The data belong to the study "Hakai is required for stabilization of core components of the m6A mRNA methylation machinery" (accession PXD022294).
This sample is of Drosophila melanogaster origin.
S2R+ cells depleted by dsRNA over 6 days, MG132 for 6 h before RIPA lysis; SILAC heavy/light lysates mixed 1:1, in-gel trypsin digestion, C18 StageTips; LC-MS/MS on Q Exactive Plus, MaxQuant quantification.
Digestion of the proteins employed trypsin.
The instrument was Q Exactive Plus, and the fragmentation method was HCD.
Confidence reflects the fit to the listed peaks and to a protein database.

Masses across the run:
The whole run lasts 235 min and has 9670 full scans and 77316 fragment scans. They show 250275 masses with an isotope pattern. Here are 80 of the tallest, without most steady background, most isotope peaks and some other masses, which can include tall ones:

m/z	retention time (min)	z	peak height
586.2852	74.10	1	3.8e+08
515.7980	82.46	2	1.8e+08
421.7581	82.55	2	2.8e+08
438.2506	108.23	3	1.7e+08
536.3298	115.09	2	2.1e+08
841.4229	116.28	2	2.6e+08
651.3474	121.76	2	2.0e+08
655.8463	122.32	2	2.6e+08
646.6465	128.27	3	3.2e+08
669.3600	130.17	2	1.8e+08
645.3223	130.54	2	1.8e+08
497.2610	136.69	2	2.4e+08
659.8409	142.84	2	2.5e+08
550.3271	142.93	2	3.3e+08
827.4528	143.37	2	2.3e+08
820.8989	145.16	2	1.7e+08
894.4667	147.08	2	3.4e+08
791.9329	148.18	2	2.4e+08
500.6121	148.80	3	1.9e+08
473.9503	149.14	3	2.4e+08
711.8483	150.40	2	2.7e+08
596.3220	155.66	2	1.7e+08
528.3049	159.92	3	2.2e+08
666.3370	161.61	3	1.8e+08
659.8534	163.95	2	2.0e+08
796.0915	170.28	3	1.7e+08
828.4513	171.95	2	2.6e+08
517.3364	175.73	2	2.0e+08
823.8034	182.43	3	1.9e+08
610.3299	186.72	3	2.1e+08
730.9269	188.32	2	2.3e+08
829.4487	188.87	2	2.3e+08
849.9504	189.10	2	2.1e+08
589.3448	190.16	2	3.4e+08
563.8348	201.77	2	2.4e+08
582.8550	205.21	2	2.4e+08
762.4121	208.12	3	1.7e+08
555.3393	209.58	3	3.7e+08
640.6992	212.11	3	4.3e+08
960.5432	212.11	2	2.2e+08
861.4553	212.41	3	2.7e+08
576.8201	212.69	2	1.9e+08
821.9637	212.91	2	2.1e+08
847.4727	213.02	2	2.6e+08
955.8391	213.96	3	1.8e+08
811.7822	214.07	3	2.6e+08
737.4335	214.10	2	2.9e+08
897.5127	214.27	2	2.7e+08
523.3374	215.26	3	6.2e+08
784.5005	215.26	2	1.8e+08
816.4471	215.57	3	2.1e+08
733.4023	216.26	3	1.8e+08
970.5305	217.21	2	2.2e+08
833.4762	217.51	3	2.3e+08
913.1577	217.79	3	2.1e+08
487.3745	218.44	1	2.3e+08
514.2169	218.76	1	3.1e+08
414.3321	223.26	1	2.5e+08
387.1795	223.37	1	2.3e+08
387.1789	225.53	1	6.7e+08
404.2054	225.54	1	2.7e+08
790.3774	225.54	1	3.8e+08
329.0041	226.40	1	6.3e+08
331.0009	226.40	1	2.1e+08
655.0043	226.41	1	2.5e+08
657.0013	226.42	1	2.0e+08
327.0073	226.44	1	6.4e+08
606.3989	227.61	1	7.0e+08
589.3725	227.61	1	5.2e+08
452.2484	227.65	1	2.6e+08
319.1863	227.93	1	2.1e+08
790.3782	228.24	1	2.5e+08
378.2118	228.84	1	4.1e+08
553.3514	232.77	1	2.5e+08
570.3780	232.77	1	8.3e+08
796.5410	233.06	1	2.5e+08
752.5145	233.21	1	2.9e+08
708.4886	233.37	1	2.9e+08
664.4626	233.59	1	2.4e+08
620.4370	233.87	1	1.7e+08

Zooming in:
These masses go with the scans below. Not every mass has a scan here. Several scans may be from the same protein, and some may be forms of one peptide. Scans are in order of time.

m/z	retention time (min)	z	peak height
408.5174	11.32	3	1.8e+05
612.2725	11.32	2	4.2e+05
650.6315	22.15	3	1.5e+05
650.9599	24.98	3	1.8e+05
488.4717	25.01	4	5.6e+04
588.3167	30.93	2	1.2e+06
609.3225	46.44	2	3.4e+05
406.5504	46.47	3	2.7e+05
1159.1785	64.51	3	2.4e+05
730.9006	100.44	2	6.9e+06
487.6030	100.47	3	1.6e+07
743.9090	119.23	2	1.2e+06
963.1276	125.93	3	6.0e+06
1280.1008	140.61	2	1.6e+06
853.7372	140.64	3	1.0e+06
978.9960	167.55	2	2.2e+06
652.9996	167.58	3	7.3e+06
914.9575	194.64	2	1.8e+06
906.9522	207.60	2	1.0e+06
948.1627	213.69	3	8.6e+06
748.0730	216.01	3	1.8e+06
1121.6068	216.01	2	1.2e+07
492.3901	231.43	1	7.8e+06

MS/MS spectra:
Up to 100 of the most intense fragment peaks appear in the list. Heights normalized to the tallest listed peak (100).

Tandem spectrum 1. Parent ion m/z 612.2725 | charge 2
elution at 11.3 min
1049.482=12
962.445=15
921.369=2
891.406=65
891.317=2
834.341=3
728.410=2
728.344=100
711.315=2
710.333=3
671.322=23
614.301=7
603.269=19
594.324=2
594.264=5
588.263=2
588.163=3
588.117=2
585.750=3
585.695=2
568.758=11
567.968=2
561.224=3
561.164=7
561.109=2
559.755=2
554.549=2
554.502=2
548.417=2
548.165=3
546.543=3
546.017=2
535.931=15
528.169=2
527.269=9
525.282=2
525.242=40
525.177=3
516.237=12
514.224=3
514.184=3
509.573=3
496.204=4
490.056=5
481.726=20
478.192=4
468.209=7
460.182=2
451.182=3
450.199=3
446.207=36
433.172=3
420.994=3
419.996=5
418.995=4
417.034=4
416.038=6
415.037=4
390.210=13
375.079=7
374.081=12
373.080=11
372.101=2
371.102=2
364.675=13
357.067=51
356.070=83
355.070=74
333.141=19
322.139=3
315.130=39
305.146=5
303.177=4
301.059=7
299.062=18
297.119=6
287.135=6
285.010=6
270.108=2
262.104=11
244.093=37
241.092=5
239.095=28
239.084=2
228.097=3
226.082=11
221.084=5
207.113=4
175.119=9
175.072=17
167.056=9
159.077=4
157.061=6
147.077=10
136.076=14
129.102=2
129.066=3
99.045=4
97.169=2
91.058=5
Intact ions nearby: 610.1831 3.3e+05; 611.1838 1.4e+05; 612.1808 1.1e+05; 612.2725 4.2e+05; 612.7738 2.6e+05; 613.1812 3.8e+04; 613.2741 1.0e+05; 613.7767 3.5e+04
Leading candidate: SSSAYGGSHSQR
ID confidence: 0.99
Source protein: Eukaryotic translation initiation factor 4G1, isoform B (eIF4G1, A8DZ29)
Assignments: 728.344 is y7, 891.406 is y8, 525.242 is y10^2, 315.130 is b4-H2O, 244.093 is b3-H2O, 446.207 is y8^2, 671.322 is y6, 481.726 is y9^2, 333.141 is b4, 603.269 is precursor-H2O^2, 175.072 is b2, 962.445 is y9, 136.076 is imm(Y), 390.210 is y3, 364.675 is y7^2, 516.237 is y10-H2O^2, 1049.482 is y10, 262.104 is b3, 568.758 is y11^2, 147.077 is a2, 527.269 is y4, 175.119 is y1, 614.301 is y5, 468.209 is a5, 157.061 is b2-H2O, 305.146 is a4, 478.192 is b5-H2O, 303.177 is y2, 159.077 is internal SA, 496.204 is b5, 322.139 is internal SAY, 710.333 is y7-H2O, 834.341 is b9, 711.315 is y7-NH3, 559.755 is y11-H2O^2, 921.369 is b10

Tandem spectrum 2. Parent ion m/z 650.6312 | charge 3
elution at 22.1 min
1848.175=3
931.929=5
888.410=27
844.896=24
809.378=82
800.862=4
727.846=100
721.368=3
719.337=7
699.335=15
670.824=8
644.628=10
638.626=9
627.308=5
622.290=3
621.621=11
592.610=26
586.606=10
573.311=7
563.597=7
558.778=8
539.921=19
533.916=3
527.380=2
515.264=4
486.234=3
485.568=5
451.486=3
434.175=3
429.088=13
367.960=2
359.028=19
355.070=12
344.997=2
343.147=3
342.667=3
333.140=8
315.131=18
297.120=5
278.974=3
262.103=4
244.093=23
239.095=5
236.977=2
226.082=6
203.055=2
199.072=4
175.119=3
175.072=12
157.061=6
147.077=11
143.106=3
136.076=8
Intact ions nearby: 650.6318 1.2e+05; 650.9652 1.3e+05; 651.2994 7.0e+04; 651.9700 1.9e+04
Compared with scan 1, the neutral mass is about 726.34 Da heavier. Recurring here: scan 1's b2, b3, b4 and y1. Shifted by that mass, divided by the ion's charge: scan 1's y7^2 to 727.846 (y14^2 here), y8^2 to 809.378 (y15^2 here), y9^2 to 844.896 (y16^2 here), y10^2 to 888.410 (y17^2 here), y11^2 to 931.929 (y18^2 here).
Leading candidate: SSSAYGGSHSQRGDNGNLR
ID confidence: 0.99
Source protein: Eukaryotic translation initiation factor 4G1, isoform B (eIF4G1, A8DZ29)
Assignments: 727.846 is y14^2, 809.378 is y15^2, 888.410 is y17^2, 592.610 is y17^3, 844.896 is y16^2, 244.093 is b3-H2O, 315.131 is b4-H2O, 699.335 is y13^2, 175.072 is b2, 147.077 is a2, 621.621 is y18^3, 644.628 is precursor-H2O^3, 558.778 is y10^2, 333.140 is b4, 670.824 is y12^2, 136.076 is imm(Y), 563.597 is y16^3, 573.311 is y5, 719.337 is y14-NH3^2, 157.061 is b2-H2O, 931.929 is y18^2, 627.308 is y11^2, 800.862 is y15-NH3^2, 262.103 is b3, 515.264 is y9^2, 175.119 is y1

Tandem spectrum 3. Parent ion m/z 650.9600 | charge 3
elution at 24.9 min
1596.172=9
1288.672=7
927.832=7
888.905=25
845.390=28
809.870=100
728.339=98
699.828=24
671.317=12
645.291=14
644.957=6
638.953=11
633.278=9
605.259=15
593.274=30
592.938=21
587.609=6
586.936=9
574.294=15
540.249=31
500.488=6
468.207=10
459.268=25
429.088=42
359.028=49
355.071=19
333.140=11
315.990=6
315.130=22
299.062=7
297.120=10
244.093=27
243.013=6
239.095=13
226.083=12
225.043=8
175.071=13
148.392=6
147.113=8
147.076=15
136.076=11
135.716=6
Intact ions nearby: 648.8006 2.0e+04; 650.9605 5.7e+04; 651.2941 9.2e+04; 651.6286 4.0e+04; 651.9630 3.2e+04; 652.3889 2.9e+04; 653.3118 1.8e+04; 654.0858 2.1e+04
Relative to scan 2, this peptide measures about 0.99 Da heavier. Recurring here: that scan's b2 and b4. Shifted by that mass, divided by the ion's charge: that scan's y5 to 574.294, y12^2 to 671.317, y13^2 to 699.828, y14^2 to 728.339, y15^2 to 809.870.
Leading candidate: SSSAYGGSHSQRGDN(deam)GNLR
ID confidence: 0.90
Source protein: Eukaryotic translation initiation factor 4G1, isoform B (eIF4G1, A8DZ29)
Assignments: 809.870 is y15^2, 728.339 is y14^2, 593.274 is y17^3 isotope, 845.390 is y16^2, 244.093 is b3-H2O, 459.268 is y4, 888.905 is y17^2, 699.828 is y13^2, 315.130 is b4-H2O, 592.938 is y17^3, 147.076 is a2, 574.294 is y5, 645.291 is precursor-NH3^3, 175.071 is b2, 671.317 is y12^2, 136.076 is imm(Y), 333.140 is b4, 644.957 is precursor-H2O^3

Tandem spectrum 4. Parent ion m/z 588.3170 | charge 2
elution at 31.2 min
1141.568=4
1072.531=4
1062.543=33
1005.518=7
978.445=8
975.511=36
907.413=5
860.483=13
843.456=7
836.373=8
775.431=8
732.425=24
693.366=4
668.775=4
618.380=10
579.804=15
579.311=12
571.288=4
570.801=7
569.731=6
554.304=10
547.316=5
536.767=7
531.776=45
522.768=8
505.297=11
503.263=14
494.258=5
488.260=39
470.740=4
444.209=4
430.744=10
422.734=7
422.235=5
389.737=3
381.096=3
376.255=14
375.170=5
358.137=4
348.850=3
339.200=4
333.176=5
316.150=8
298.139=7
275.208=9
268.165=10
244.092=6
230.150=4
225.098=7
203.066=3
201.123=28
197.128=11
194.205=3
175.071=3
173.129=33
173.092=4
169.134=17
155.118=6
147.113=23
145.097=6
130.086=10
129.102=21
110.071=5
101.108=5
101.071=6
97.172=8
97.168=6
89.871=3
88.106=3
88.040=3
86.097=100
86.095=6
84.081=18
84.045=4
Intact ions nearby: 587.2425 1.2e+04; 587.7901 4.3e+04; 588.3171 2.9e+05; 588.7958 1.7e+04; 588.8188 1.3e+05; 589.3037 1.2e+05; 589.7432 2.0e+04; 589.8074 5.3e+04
Leading candidate: LSDQNLETKK
ID confidence: 0.99
Source protein: Eukaryotic translation initiation factor 4G1, isoform B (eIF4G1, A8DZ29)
Assignments: 86.097 is imm(L/I), 531.776 is y9^2, 488.260 is y8^2, 975.511 is y8, 1062.543 is y9, 173.129 is a2, 201.123 is b2, 732.425 is y6, 147.113 is y1, 129.102 is y1-H2O, 84.081 is imm(K-NH3), 579.804 is precursor-NH3^2, 376.255 is y3, 860.483 is y7, 579.311 is precursor-H2O^2, 505.297 is y4, 430.744 is y7^2, 618.380 is y5, 130.086 is y1-NH3, 275.208 is y2, 316.150 is b3, 522.768 is y9-H2O^2, 843.456 is y7-NH3, 298.139 is b3-H2O, 101.071 is imm(Q), 244.092 is internal DQ, 101.108 is imm(K), 422.235 is y7-NH3^2, 230.150 is internal TK, 444.209 is b4, 358.137 is internal DQN, 84.045 is imm(E-H2O), 203.066 is internal SD, 88.040 is imm(D), 175.071 is internal SD-CO

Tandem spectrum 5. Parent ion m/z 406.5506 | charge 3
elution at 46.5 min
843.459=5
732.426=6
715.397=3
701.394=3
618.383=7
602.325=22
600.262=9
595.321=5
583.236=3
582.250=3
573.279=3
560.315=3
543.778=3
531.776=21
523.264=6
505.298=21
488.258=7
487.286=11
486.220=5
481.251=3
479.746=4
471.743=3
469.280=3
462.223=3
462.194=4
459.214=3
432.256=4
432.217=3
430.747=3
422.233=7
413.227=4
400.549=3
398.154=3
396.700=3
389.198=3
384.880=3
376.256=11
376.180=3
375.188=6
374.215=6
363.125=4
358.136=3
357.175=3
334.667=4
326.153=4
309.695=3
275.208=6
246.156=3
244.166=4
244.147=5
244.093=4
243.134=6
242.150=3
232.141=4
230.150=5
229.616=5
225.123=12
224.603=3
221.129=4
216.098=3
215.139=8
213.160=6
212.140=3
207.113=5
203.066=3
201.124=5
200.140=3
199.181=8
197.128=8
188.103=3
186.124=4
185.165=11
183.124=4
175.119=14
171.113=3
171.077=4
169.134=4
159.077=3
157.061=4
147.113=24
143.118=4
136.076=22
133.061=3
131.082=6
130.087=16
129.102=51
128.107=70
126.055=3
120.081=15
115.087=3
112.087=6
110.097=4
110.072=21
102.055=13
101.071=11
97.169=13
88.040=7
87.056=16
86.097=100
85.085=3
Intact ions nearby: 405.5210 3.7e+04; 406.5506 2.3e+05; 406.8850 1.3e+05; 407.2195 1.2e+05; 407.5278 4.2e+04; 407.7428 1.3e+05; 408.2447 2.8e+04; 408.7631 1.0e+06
Compared with scan 4, this peptide measures about 42.01 Da heavier. Shared peaks include scan 4's y2, y3, y4, y5, y6, y7^2, y8^2 and y9^2. Moved by the same mass: scan 4's b2 to 243.134, b4 to 486.220.
Leading candidate: (ac)-LSDQNLETKK
ID confidence: 0.90
Source protein: Eukaryotic translation initiation factor 4G1, isoform B (eIF4G1, A8DZ29)
Assignments: 86.097 is imm(L/I), 128.107 is a1, 129.102 is y1-H2O, 147.113 is y1, 505.298 is y4, 531.776 is y9^2, 87.056 is imm(N), 130.087 is y1-NH3, 102.055 is imm(E), 225.123 is b2-H2O, 376.256 is y3, 487.286 is y4-H2O, 101.071 is imm(Q), 600.262 is b5, 215.139 is a2, 422.233 is y7-NH3^2, 618.383 is y5, 88.040 is imm(D), 488.258 is y8^2, 243.134 is b2, 275.208 is y2, 523.264 is y9-NH3^2, 732.426 is y6, 843.459 is y7-NH3, 244.147 is y4-H2O^2, 230.150 is internal TK, 486.220 is b4, 244.093 is internal DQ, 479.746 is y8-NH3^2, 203.066 is internal SD, 358.136 is internal DQN, 430.747 is y7^2, 212.140 is internal TK-H2O, 400.549 is precursor-H2O^3, 216.098 is internal DQ-CO, 583.236 is b5-NH3, 357.175 is internal NLE, 715.397 is y6-NH3, 309.695 is y5^2, 582.250 is b5-H2O

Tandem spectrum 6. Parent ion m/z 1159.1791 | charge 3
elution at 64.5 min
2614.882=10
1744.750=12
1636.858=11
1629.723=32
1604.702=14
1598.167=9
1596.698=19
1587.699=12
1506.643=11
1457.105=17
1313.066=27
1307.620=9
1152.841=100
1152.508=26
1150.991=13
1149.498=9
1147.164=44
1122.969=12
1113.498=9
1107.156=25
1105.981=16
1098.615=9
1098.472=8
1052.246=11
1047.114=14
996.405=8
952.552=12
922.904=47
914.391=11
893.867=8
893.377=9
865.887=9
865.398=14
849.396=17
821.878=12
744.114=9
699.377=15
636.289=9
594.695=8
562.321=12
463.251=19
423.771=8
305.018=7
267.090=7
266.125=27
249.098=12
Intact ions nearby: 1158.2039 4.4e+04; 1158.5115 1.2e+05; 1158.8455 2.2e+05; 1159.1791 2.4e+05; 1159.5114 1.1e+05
Leading candidate: HQQQNNVGGNVSGGAGHSN(deam)GNNDENTWHVQTSK as its M+2 isotope
ID confidence: 0.90
Source protein: Eukaryotic translation initiation factor 4G1, isoform B (eIF4G1, A8DZ29)
Assignments: 1152.841 is precursor-NH3^3, 922.904 is b19^2, 1629.723 is y14, 266.125 is b2, 1313.066 is y26^2, 1152.508 is precursor-H2O^3, 463.251 is y4, 849.396 is b7, 1105.981 is y21^2, 699.377 is y6, 1604.702 is y31^2, 865.398 is b18^2, 1122.969 is b23^2, 249.098 is b2-NH3, 821.878 is b17^2, 562.321 is y5, 1744.750 is y15, 914.391 is b19-NH3^2, 1149.498 is y22^2, 636.289 is b5

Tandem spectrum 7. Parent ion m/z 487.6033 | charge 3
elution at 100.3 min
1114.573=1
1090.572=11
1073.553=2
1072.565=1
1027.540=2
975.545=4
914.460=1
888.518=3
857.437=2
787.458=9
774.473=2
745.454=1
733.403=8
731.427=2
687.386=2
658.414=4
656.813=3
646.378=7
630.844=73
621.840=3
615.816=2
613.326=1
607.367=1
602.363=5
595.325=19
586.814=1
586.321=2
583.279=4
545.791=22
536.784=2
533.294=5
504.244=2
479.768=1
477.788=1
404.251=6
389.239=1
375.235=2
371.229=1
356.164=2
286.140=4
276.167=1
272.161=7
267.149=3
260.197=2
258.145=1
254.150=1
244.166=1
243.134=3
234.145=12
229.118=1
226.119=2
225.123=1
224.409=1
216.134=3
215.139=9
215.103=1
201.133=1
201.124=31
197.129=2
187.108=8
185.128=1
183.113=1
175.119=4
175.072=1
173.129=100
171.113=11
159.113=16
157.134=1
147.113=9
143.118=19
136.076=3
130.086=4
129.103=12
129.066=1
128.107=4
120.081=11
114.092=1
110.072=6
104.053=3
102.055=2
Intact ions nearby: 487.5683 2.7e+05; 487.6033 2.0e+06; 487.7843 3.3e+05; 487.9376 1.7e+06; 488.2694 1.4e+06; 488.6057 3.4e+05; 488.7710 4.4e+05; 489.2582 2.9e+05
Leading candidate: SLAVDSNKLEGLSK
ID confidence: 0.99
Source protein: Eukaryotic translation initiation factor 4G1, isoform B (eIF4G1, A8DZ29)
Assignments: 173.129 is a2, 630.844 is y12^2, 201.124 is b2, 545.791 is y10^2, 595.325 is y11^2, 143.118 is internal AV-CO, 234.145 is y2, 129.103 is y1-H2O, 171.113 is internal AV, 1090.572 is y10, 147.113 is y1, 215.139 is internal LE-CO, 187.108 is internal VD-CO, 646.378 is y6, 272.161 is b3, 404.251 is y4, 533.294 is y5, 130.086 is y1-NH3, 286.140 is internal AVD, 975.545 is y9, 621.840 is y12-H2O^2, 216.134 is y2-H2O, 243.134 is internal LE, 267.149 is y5^2, 888.518 is y8, 687.386 is y13^2, 586.321 is y11-H2O^2, 536.784 is y10-H2O^2, 774.473 is y7, 102.055 is imm(E), 1073.553 is y10-NH3, 157.134 is internal LA-CO, 225.123 is internal LE-H2O, 215.103 is internal VD, 254.150 is b3-H2O, 586.814 is y11-NH3^2, 1072.565 is y10-H2O, 1114.573 is b11, 183.113 is b2-H2O, 479.768 is y9-NH3^2, 258.145 is y5-H2O^2, 371.229 is b4, 185.128 is internal LA, 244.166 is a3

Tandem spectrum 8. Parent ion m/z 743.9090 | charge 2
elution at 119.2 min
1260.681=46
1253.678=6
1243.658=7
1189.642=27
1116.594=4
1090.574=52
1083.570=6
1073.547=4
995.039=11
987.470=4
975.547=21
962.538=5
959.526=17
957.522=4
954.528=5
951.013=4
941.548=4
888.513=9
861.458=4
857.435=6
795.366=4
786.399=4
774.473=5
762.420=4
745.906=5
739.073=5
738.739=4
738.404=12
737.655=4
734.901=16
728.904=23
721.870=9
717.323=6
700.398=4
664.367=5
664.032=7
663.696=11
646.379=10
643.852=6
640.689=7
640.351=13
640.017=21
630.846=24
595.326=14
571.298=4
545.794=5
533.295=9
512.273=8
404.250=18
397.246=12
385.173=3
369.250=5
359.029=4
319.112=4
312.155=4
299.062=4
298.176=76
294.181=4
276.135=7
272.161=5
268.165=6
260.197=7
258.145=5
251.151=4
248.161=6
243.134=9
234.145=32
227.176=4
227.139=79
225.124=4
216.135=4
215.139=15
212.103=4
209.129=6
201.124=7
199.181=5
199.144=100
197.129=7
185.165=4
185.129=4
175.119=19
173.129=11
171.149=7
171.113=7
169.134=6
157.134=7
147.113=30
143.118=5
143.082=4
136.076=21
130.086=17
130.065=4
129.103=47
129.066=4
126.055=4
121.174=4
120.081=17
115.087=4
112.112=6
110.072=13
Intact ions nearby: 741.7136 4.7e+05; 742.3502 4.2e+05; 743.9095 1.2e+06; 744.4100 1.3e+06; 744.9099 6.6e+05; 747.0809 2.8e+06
Relative to scan 7, this peptide measures about 26.02 Da heavier. Recurring here: scan 7's y6, y7, y8, y9, y10, y10^2, y11^2 and y12^2. Shifted by that mass: scan 7's b2 to 227.139, b3 to 298.176, b4 to 397.246.
Leading candidate: (+26)-SLAVDSNKLEGLSK
ID confidence: 0.65
Other candidates: none of these 0.35
Source protein: Eukaryotic translation initiation factor 4G1, isoform B (eIF4G1, A8DZ29), if the peptide is right
Assignments: 199.144 is a2, 227.139 is b2, 298.176 is b3, 1090.574 is y10, 129.103 is y1-H2O, 1260.681 is y12, 234.145 is y2, 147.113 is y1, 1189.642 is y11, 630.846 is y12^2, 975.547 is y9, 404.250 is y4, 130.086 is y1-NH3, 734.901 is precursor-H2O^2, 215.139 is internal LE-CO, 595.326 is y11^2, 397.246 is b4, 173.129 is internal LS-CO, 646.379 is y6, 243.134 is internal LE, 888.513 is y8, 533.295 is y5, 512.273 is b5, 201.124 is internal LS, 157.134 is internal LA-CO, 1243.658 is y12-NH3, 171.113 is internal AV, 1083.570 is b10, 209.129 is b2-H2O, 1253.678 is b12, 774.473 is y7, 143.118 is internal AV-CO, 954.528 is b9, 369.250 is a4, 258.145 is internal GLS, 545.794 is y10^2, 225.124 is internal LE-H2O, 216.135 is y2-H2O, 1073.547 is y10-NH3, 185.129 is internal LA

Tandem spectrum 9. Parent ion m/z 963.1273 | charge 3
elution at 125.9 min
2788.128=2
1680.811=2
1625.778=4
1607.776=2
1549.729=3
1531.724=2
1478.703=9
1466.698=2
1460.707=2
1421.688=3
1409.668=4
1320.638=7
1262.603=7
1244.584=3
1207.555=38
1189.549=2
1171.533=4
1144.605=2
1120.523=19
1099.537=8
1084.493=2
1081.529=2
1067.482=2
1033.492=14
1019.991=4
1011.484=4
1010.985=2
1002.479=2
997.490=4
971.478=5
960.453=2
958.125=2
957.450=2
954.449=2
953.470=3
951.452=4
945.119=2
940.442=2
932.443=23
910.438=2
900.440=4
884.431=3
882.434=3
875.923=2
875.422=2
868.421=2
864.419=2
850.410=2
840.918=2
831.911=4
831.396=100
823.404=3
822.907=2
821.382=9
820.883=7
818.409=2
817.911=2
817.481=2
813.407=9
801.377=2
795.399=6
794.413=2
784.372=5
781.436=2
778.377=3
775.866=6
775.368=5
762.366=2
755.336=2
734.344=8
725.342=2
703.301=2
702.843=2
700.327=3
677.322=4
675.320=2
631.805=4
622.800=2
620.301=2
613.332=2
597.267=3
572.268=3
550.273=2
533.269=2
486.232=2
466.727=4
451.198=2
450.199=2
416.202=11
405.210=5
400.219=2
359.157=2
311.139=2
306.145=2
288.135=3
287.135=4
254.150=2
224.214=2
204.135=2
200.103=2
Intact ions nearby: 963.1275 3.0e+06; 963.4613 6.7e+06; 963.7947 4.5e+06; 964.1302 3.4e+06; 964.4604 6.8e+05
Leading candidate: EAKNEQLSAQYFGTLSSTTPGGSQGGSGK
ID confidence: 0.99
Source protein: Eukaryotic translation initiation factor 4G1, isoform B (eIF4G1, A8DZ29)
Assignments: 831.396 is y10, 1207.555 is y14, 932.443 is y11, 1120.523 is y13, 1033.492 is y12, 416.202 is y10^2, 1478.703 is y17, 813.407 is b7, 1099.537 is b10, 734.344 is y9, 1320.638 is y15, 1262.603 is b11, 795.399 is b7-H2O, 775.866 is b14-NH3^2, 971.478 is b9, 405.210 is y5, 775.368 is b14-H2O^2, 784.372 is b14^2, 287.135 is internal SAQ, 1409.668 is b12, 1625.778 is y18, 831.911 is b15-H2O^2, 900.440 is b8, 1019.991 is b19-H2O^2, 677.322 is y8, 631.805 is b11^2, 466.727 is y11^2, 1421.688 is y16, 1244.584 is b11-H2O, 1549.729 is b14-H2O, 882.434 is b8-H2O, 700.327 is b6, 572.268 is b5, 884.431 is b16^2, 288.135 is internal FGT-H2O, 953.470 is b9-H2O, 954.449 is b9-NH3, 1081.529 is b10-H2O, 1189.549 is y14-H2O, 725.342 is b13-NH3^2, 533.269 is y6, 306.145 is internal FGT, 1460.707 is y17-H2O, 550.273 is b10^2, 620.301 is y7, 875.923 is b16-NH3^2, 400.219 is internal QLSA, 840.918 is b15^2, 622.800 is b11-H2O^2, 450.199 is internal SAQY, 875.422 is b16-H2O^2, 957.450 is precursor-NH3^3, 200.103 is internal AQ, 1466.698 is b13, 204.135 is y2, 1607.776 is y18-H2O, 1680.811 is b15, 311.139 is internal YF

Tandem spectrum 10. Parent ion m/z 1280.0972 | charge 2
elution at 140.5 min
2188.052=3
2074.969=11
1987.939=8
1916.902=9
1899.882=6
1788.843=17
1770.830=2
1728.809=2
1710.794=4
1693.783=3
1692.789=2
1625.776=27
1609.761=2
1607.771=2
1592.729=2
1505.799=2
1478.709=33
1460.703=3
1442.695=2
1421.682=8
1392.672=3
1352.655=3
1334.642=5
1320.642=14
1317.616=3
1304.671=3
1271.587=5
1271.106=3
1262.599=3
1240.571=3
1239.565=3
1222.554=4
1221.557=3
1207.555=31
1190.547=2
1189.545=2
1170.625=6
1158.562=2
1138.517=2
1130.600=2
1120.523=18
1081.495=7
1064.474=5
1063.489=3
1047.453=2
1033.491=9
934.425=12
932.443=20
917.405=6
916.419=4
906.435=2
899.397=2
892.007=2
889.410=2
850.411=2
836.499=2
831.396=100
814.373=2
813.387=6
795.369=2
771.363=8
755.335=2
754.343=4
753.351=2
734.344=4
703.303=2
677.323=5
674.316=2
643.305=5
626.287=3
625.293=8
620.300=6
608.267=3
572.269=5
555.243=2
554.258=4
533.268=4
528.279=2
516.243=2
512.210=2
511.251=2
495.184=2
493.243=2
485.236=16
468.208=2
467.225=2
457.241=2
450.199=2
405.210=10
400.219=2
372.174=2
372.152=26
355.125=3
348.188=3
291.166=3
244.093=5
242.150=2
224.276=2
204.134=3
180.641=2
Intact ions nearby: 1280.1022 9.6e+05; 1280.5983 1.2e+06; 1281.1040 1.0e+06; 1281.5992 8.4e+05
Against scan 9, this peptide measures about 328.18 Da lighter. The peaks in common include that scan's y11, y12, y13, y14, y15, y16, y17 and y18. Moved by the same mass: that scan's b5 to 244.093 (b2 here), b6 to 372.152 (b3 here), b7 to 485.236 (b4 here), b8 to 572.269 (b5 here), b9 to 643.305 (b6 here).
Leading candidate: NEQLSAQYFGTLSSTTPGGSQGGSGK
ID confidence: 0.99
Source protein: Eukaryotic translation initiation factor 4G1, isoform B (eIF4G1, A8DZ29)
Assignments: 831.396 is y10, 1478.709 is y17, 1207.555 is y14, 1625.776 is y18, 372.152 is b3, 932.443 is y11, 1120.523 is y13, 1788.843 is y19, 485.236 is b4, 1320.642 is y15, 934.425 is b8, 2074.969 is y22, 405.210 is y5, 1033.491 is y12, 1916.902 is y20, 1421.682 is y16, 771.363 is b7, 1987.939 is y21, 625.293 is b6-H2O, 1081.495 is b9, 1899.882 is y20-NH3, 917.405 is b8-NH3, 813.387 is y18^2, 620.300 is y7, 1064.474 is b9-NH3, 1334.642 is b12-H2O, 677.323 is y8, 572.269 is b5, 244.093 is b2, 1271.587 is precursor-NH3^2, 643.305 is b6, 554.258 is b5-H2O, 754.343 is b7-NH3, 916.419 is b8-H2O, 533.268 is y6, 734.344 is y9, 1222.554 is b11-H2O isotope, 1710.794 is b16-H2O, 1240.571 is b11 isotope, 2188.052 is y23, 1460.703 is y17-H2O, 1221.557 is b11-H2O, 291.166 is y3, 1239.565 is b11, 204.134 is y2, 348.188 is y4, 1063.489 is b9-H2O, 1271.106 is precursor-H2O^2, 1352.655 is b12, 355.125 is b3-NH3, 1138.517 is b10, 1770.830 is y19-H2O, 516.243 is y6-NH3, 1609.761 is b15-H2O, 814.373 is y10-NH3, 1607.771 is y18-H2O, 753.351 is b7-H2O, 468.208 is b4-NH3, 1728.809 is b16, 1190.547 is y14-H2O isotope, 457.241 is a4, 1189.545 is y14-H2O, 555.243 is b5-NH3, 1158.562 is y24^2, 242.150 is internal QL, 400.219 is internal QLSA, 450.199 is internal SAQY, 906.435 is a8, 467.225 is b4-H2O

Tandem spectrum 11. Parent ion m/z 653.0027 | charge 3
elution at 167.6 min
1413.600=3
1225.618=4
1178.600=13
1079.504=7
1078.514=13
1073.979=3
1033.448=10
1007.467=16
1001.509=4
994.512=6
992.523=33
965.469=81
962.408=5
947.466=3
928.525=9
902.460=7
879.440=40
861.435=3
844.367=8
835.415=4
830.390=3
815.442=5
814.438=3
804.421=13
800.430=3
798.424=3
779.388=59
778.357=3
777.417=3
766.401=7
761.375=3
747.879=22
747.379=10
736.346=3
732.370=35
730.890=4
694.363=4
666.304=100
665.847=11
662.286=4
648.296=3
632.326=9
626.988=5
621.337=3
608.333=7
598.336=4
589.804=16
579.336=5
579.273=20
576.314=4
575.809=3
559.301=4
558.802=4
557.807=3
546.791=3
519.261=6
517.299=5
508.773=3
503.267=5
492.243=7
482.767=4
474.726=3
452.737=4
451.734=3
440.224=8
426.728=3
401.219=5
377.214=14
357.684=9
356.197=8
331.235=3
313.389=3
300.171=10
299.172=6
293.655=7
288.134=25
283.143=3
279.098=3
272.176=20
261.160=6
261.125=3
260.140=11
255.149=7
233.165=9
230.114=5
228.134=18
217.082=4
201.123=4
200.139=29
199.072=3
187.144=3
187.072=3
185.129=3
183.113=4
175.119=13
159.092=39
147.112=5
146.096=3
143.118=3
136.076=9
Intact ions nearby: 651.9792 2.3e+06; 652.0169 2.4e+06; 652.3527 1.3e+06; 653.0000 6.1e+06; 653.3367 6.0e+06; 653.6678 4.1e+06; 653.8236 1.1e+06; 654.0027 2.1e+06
Leading candidate: KM(ox)GGLTQFIWISSDTTR
ID confidence: 0.99
Source protein: Eukaryotic translation initiation factor 4G1, isoform B (eIF4G1, A8DZ29)
Assignments: 666.304 is y6, 965.469 is y8, 779.388 is y7, 879.440 is b8, 159.092 is imm(W), 732.370 is b7, 992.523 is b9, 272.176 is internal IW-CO, 579.273 is y5, 228.134 is internal GGL, 589.804 is b10^2, 377.214 is y3, 175.119 is y1, 1178.600 is b10, 300.171 is internal IW, 233.165 is internal FI-CO, 357.684 is b7-H2O^2, 928.525 is b9-CH4SO, 440.224 is b8^2, 492.243 is y4, 293.655 is b6-H2O^2, 261.160 is internal FI, 815.442 is b8-CH4SO, 503.267 is b5, 230.114 is internal TQ, 201.123 is internal IS, 217.082 is internal DT, 1225.618 is y10, 183.113 is internal IS-H2O, 648.296 is y6-H2O, 861.435 is b8-H2O, 947.466 is y8-H2O, 761.375 is y7-H2O, 474.726 is y8-NH3^2, 199.072 is internal DT-H2O

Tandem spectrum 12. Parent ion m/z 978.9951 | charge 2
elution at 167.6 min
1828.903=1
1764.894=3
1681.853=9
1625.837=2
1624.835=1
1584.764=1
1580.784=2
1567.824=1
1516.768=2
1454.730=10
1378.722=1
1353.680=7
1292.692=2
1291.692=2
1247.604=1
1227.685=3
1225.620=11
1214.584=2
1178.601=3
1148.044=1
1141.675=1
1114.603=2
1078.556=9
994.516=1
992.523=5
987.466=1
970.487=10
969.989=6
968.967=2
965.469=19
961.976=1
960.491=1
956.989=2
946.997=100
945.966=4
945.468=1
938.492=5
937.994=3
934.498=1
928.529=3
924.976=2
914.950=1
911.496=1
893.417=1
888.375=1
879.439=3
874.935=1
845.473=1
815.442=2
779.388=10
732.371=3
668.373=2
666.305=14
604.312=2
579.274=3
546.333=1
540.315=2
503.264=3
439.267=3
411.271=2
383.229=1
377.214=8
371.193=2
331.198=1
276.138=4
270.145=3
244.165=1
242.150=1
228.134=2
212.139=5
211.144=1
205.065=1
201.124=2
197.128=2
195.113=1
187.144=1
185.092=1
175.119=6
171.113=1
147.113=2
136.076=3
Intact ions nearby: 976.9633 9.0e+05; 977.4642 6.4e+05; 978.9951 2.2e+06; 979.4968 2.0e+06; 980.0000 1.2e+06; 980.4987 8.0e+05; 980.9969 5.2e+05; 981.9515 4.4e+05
The same neutral mass as scan 11, in a different charge state and at about the same time. Recurring here: that scan's b10, y1, y3, y5, y6, y7, y8 and y10.
Leading candidate: KM(ox)GGLTQFIWISSDTTR
ID confidence: 0.99
Source protein: Eukaryotic translation initiation factor 4G1, isoform B (eIF4G1, A8DZ29)
Assignments: 946.997 is precursor-CH4SO^2, 965.469 is y8, 666.305 is y6, 1225.620 is y10, 970.487 is precursor-NH3^2, 779.388 is y7, 1454.730 is y12, 1078.556 is y9, 377.214 is y3, 1353.680 is y11, 175.119 is y1, 969.989 is precursor-H2O^2, 992.523 is b9, 212.139 is b2-CH4SO, 276.138 is b2, 579.274 is y5, 439.267 is b5-CH4SO, 1764.894 is y16-CH4SO, 928.529 is b9-CH4SO, 503.264 is b5, 879.439 is b8, 1178.601 is b10, 1227.685 is b11-CH4SO, 732.371 is b7, 1292.692 is b11 isotope, 604.312 is b6, 1291.692 is b11, 815.442 is b8-CH4SO, 668.373 is b7-CH4SO, 1580.784 is b14, 1114.603 is b10-CH4SO, 540.315 is b6-CH4SO, 201.124 is internal IS, 1625.837 is y14 isotope, 228.134 is internal GGL, 914.950 is y16^2, 1828.903 is y16, 1624.835 is y14, 205.065 is internal M(ox)G, 171.113 is internal GL, 1378.722 is b12, 1567.824 is y13

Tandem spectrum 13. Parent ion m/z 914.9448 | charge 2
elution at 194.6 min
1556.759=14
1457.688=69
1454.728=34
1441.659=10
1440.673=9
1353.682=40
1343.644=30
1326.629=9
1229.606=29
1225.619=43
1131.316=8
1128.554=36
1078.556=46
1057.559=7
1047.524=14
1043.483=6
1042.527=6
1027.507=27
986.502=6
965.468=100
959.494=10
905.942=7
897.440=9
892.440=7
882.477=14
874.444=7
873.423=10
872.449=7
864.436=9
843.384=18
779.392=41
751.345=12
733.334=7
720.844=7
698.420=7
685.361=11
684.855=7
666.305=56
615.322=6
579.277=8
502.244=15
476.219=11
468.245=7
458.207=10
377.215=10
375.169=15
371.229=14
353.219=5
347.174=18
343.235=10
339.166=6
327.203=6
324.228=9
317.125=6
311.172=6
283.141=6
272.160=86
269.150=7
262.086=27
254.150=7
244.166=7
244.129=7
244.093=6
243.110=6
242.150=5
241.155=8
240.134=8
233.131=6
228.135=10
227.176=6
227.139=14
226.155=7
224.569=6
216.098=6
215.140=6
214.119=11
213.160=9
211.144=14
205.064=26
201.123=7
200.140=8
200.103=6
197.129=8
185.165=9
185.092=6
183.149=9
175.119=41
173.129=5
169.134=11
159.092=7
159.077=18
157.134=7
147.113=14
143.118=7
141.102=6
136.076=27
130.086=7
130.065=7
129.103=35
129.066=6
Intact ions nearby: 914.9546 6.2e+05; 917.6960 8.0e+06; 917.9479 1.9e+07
Compared with scan 12, the neutral mass is about 128.10 Da lighter. Recurring here: that scan's y5, y6, y7, y8, y9, y10, y11 and y12. Shifted by that mass: that scan's b5 to 375.169 (b4 here), b6 to 476.219 (b5 here), b8 to 751.345 (b7 here), b9 to 864.436 (b8 here).
Leading candidate: M(ox)GGLTQFIWISSDTTR
ID confidence: 0.99
Source protein: Eukaryotic translation initiation factor 4G1, isoform B (eIF4G1, A8DZ29)
Assignments: 965.468 is y8, 666.305 is y6, 1078.556 is y9, 1225.619 is y10, 175.119 is y1, 779.392 is y7, 1353.682 is y11, 1454.728 is y12, 262.086 is b3, 205.064 is b2, 347.174 is a4, 375.169 is b4, 751.345 is b7, 476.219 is b5, 458.207 is b5-H2O, 228.135 is internal GGL, 377.215 is y3, 864.436 is b8, 579.277 is y5, 733.334 is b7-H2O, 905.942 is precursor-H2O^2, 159.092 is imm(W), 311.172 is b4-CH4SO
Apparently also in the isolation window: SALVNNTTLAC(nem)IC(nem)VR (2+, m/z 914.46): 159.077 is b2, 272.160 is b3, 371.229 is b4, 502.244 is y3, 843.384 is y5, 1027.507 is y7, 1128.554 is y8, 1229.606 is y9, 1343.644 is y10, 1457.688 is y11, 1556.759 is y12

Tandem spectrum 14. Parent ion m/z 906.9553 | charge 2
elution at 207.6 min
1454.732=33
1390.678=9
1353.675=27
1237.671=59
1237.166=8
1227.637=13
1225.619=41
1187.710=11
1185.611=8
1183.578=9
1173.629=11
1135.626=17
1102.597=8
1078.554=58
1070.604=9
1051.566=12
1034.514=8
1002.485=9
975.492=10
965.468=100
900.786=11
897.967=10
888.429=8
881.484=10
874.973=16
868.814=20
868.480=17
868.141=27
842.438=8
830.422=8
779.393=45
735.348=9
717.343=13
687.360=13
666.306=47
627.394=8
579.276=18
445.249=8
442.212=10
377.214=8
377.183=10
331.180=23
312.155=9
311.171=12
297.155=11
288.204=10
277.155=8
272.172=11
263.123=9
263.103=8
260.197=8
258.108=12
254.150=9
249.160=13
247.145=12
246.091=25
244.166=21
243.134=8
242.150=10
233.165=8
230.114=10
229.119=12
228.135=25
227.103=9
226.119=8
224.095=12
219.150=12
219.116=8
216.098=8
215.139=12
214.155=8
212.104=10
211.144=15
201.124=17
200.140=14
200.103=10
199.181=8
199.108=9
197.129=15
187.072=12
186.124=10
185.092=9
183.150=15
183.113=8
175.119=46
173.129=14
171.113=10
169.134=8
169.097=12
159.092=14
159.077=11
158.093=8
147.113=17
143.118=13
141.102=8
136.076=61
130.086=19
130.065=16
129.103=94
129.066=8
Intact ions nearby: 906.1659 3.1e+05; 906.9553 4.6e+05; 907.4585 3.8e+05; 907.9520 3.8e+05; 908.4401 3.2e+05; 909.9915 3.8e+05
Against scan 13, this peptide measures about 15.98 Da lighter. Shared peaks include scan 13's y5, y6, y7, y8, y9, y10, y11 and y12.
Leading candidate: MGGLTQFIWISSDTTR
ID confidence: 0.99
Source protein: Eukaryotic translation initiation factor 4G1, isoform B (eIF4G1, A8DZ29)
Assignments: 965.468 is y8, 1078.554 is y9, 666.306 is y6, 175.119 is y1, 779.393 is y7, 1225.619 is y10, 1454.732 is y12, 1353.675 is y11, 246.091 is b3, 228.135 is internal GGL, 579.276 is y5, 159.092 is imm(W), 717.343 is b7-H2O, 377.183 is internal TQF, 442.212 is b5-H2O, 735.348 is b7, 377.214 is y3, 1034.514 is b9, 158.093 is y1-NH3, 830.422 is b8-H2O

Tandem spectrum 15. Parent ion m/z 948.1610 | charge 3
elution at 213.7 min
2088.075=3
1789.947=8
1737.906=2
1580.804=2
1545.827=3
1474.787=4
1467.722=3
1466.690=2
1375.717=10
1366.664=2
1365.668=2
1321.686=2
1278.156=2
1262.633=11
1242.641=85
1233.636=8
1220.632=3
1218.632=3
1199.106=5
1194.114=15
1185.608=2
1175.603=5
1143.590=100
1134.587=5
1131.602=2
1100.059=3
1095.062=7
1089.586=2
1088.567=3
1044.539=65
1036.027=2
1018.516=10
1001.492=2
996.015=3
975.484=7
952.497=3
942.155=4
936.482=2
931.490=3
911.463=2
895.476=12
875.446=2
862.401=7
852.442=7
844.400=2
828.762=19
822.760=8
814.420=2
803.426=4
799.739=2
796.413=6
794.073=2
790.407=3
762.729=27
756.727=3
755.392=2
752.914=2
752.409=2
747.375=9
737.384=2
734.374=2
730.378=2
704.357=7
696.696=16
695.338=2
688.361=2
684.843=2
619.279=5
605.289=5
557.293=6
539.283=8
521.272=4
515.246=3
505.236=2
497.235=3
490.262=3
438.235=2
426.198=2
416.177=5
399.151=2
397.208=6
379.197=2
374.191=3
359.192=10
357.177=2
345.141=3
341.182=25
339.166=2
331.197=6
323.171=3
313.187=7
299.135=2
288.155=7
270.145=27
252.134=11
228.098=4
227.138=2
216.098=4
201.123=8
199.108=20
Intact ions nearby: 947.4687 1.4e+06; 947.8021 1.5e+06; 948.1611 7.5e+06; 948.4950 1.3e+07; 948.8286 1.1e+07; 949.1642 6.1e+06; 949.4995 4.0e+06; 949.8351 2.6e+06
Leading candidate: LSSAPTPTPSNPFAVLSSLIDKNSNER
ID confidence: 0.99
Source protein: Eukaryotic translation initiation factor 4G1, isoform B (eIF4G1, A8DZ29)
Assignments: 1143.590 is y21^2, 1242.641 is y23^2, 1044.539 is y19^2, 270.145 is b3-H2O, 341.182 is b4-H2O, 199.108 is internal PT, 1194.114 is y22^2, 895.476 is y16^2, 1262.633 is y11, 1375.717 is y12, 359.192 is b4, 747.375 is y6, 201.123 is b2, 539.283 is b6-H2O, 1233.636 is y23-H2O^2, 1789.947 is y16, 1095.062 is y20^2, 852.442 is b9, 288.155 is b3, 975.484 is y8, 862.401 is y7, 557.293 is b6, 331.197 is a4, 397.208 is internal PTPT, 1134.587 is y21-H2O^2, 1175.603 is y10, 619.279 is y5, 942.155 is precursor-H2O^3, 1474.787 is y13, 497.235 is internal PTPSN, 952.497 is y17^2, 1088.567 is y9, 996.015 is y18^2, 1545.827 is y14, 2088.075 is y19, 374.191 is y6^2, 299.135 is internal PSN, 1036.027 is y19-NH3^2, 357.177 is internal SAPT, 1185.608 is y22-NH3^2, 737.384 is b8-H2O, 1278.156 is y24^2, 438.235 is b5-H2O, 688.361 is y12^2, 1321.686 is y25^2, 755.392 is b8, 505.236 is y4

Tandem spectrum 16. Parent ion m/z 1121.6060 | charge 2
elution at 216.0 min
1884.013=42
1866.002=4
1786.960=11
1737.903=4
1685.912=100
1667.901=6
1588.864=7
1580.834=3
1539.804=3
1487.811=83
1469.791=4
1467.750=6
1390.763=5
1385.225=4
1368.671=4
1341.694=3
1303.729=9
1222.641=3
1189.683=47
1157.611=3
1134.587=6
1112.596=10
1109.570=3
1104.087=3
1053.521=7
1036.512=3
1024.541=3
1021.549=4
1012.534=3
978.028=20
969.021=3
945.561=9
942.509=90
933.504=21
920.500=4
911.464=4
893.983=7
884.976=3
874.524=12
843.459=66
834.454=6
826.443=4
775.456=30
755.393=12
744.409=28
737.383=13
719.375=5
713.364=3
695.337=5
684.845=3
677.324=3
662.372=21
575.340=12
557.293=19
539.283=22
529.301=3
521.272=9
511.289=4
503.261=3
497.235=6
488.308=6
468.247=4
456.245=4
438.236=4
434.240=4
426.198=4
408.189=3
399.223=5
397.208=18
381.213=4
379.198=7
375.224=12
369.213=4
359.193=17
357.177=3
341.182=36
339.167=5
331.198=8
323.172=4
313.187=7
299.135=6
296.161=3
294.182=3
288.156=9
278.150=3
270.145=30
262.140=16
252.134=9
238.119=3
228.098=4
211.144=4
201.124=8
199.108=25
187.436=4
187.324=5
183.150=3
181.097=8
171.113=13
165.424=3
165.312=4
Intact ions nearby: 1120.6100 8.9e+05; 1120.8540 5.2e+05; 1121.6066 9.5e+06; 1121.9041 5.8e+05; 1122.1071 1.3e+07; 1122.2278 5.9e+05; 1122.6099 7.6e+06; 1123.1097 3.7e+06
Relative to scan 15, this peptide measures about 600.26 Da lighter. The peaks in common include that scan's b2, b3, b4, b6 and b8. Moved by the same mass: scan 15's y7 to 262.140 (y2 here), y8 to 375.224 (y3 here), y9 to 488.308 (y4 here), y10 to 575.340 (y5 here), y11 to 662.372 (y6 here).
Leading candidate: LSSAPTPTPSNPFAVLSSLIDK
ID confidence: 0.99
Source protein: Eukaryotic translation initiation factor 4G1, isoform B (eIF4G1, A8DZ29)
Assignments: 1685.912 is y16, 942.509 is y18^2, 1487.811 is y14, 843.459 is y16^2, 1189.683 is y11, 1884.013 is y18, 341.182 is b4-H2O, 270.145 is b3-H2O, 775.456 is y7, 744.409 is y14^2, 199.108 is internal PT, 539.283 is b6-H2O, 662.372 is y6, 933.504 is y18-H2O^2, 978.028 is y19^2, 557.293 is b6, 397.208 is internal PTPT, 359.193 is b4, 262.140 is y2, 737.383 is b8-H2O, 171.113 is internal AV, 575.340 is y5, 874.524 is y8, 375.224 is y3, 755.393 is b8, 1786.960 is y17, 1112.596 is precursor-H2O^2, 288.156 is b3, 945.561 is y9, 1303.729 is y12, 201.124 is b2, 331.198 is a4, 181.097 is internal PT-H2O, 1588.864 is y15, 893.983 is y17^2, 1053.521 is b11, 488.308 is y4, 1667.901 is y16-H2O, 834.454 is y16-H2O^2, 1467.750 is b15, 497.235 is internal PTPSN, 299.135 is internal PSN, 1390.763 is y13, 438.236 is b5-H2O, 1021.549 is y20^2, 1866.002 is y18-H2O, 456.245 is b5, 1368.671 is b14, 1469.791 is y14-H2O, 529.301 is a6, 278.150 is internal PTP-H2O, 884.976 is y17-H2O^2, 1580.834 is b16, 357.177 is internal SAPT, 1012.534 is y20-H2O^2, 296.161 is internal PTP, 969.021 is y19-H2O^2

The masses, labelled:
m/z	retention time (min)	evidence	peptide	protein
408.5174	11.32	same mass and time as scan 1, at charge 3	SSSAYGGSHSQR	eIF4G1
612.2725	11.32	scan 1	SSSAYGGSHSQR	eIF4G1
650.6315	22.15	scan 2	SSSAYGGSHSQRGDNGNLR	eIF4G1
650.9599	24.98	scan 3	SSSAYGGSHSQRGDN(deam)GNLR	eIF4G1
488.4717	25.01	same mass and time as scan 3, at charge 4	SSSAYGGSHSQRGDN(deam)GNLR	eIF4G1
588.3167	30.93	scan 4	LSDQNLETKK	eIF4G1
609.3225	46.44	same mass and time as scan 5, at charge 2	(ac)-LSDQNLETKK	eIF4G1
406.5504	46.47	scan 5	(ac)-LSDQNLETKK	eIF4G1
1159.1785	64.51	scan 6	HQQQNNVGGNVSGGAGHSN(deam)GNNDENTWHVQTSK as its M+2 isotope	eIF4G1
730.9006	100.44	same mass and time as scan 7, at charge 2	SLAVDSNKLEGLSK	eIF4G1
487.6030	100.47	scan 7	SLAVDSNKLEGLSK	eIF4G1
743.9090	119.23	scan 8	(+26)-SLAVDSNKLEGLSK (uncertain)	eIF4G1, if the peptide is right
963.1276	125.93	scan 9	EAKNEQLSAQYFGTLSSTTPGGSQGGSGK	eIF4G1
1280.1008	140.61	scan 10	NEQLSAQYFGTLSSTTPGGSQGGSGK	eIF4G1
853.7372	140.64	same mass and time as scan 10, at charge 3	NEQLSAQYFGTLSSTTPGGSQGGSGK	eIF4G1
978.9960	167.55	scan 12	KM(ox)GGLTQFIWISSDTTR	eIF4G1
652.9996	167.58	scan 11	KM(ox)GGLTQFIWISSDTTR	eIF4G1
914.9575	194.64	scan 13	M(ox)GGLTQFIWISSDTTR	eIF4G1
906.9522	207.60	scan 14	MGGLTQFIWISSDTTR	eIF4G1
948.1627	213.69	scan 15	LSSAPTPTPSNPFAVLSSLIDKNSNER	eIF4G1
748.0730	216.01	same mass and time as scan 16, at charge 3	LSSAPTPTPSNPFAVLSSLIDK	eIF4G1
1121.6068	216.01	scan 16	LSSAPTPTPSNPFAVLSSLIDK	eIF4G1
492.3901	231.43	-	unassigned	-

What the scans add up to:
- Scans 1, 2, 3, 4, 5, 6, 7, 9, 10, 11, 12, 13, 14, 15 and 16: 11 peptides of Eukaryotic translation initiation factor 4G1, isoform B (eIF4G1, A8DZ29). These scans cover residues 1270-1298, 1312-1363 and 1367-1433 of its 1919 residues. Scan 8 may belong here too.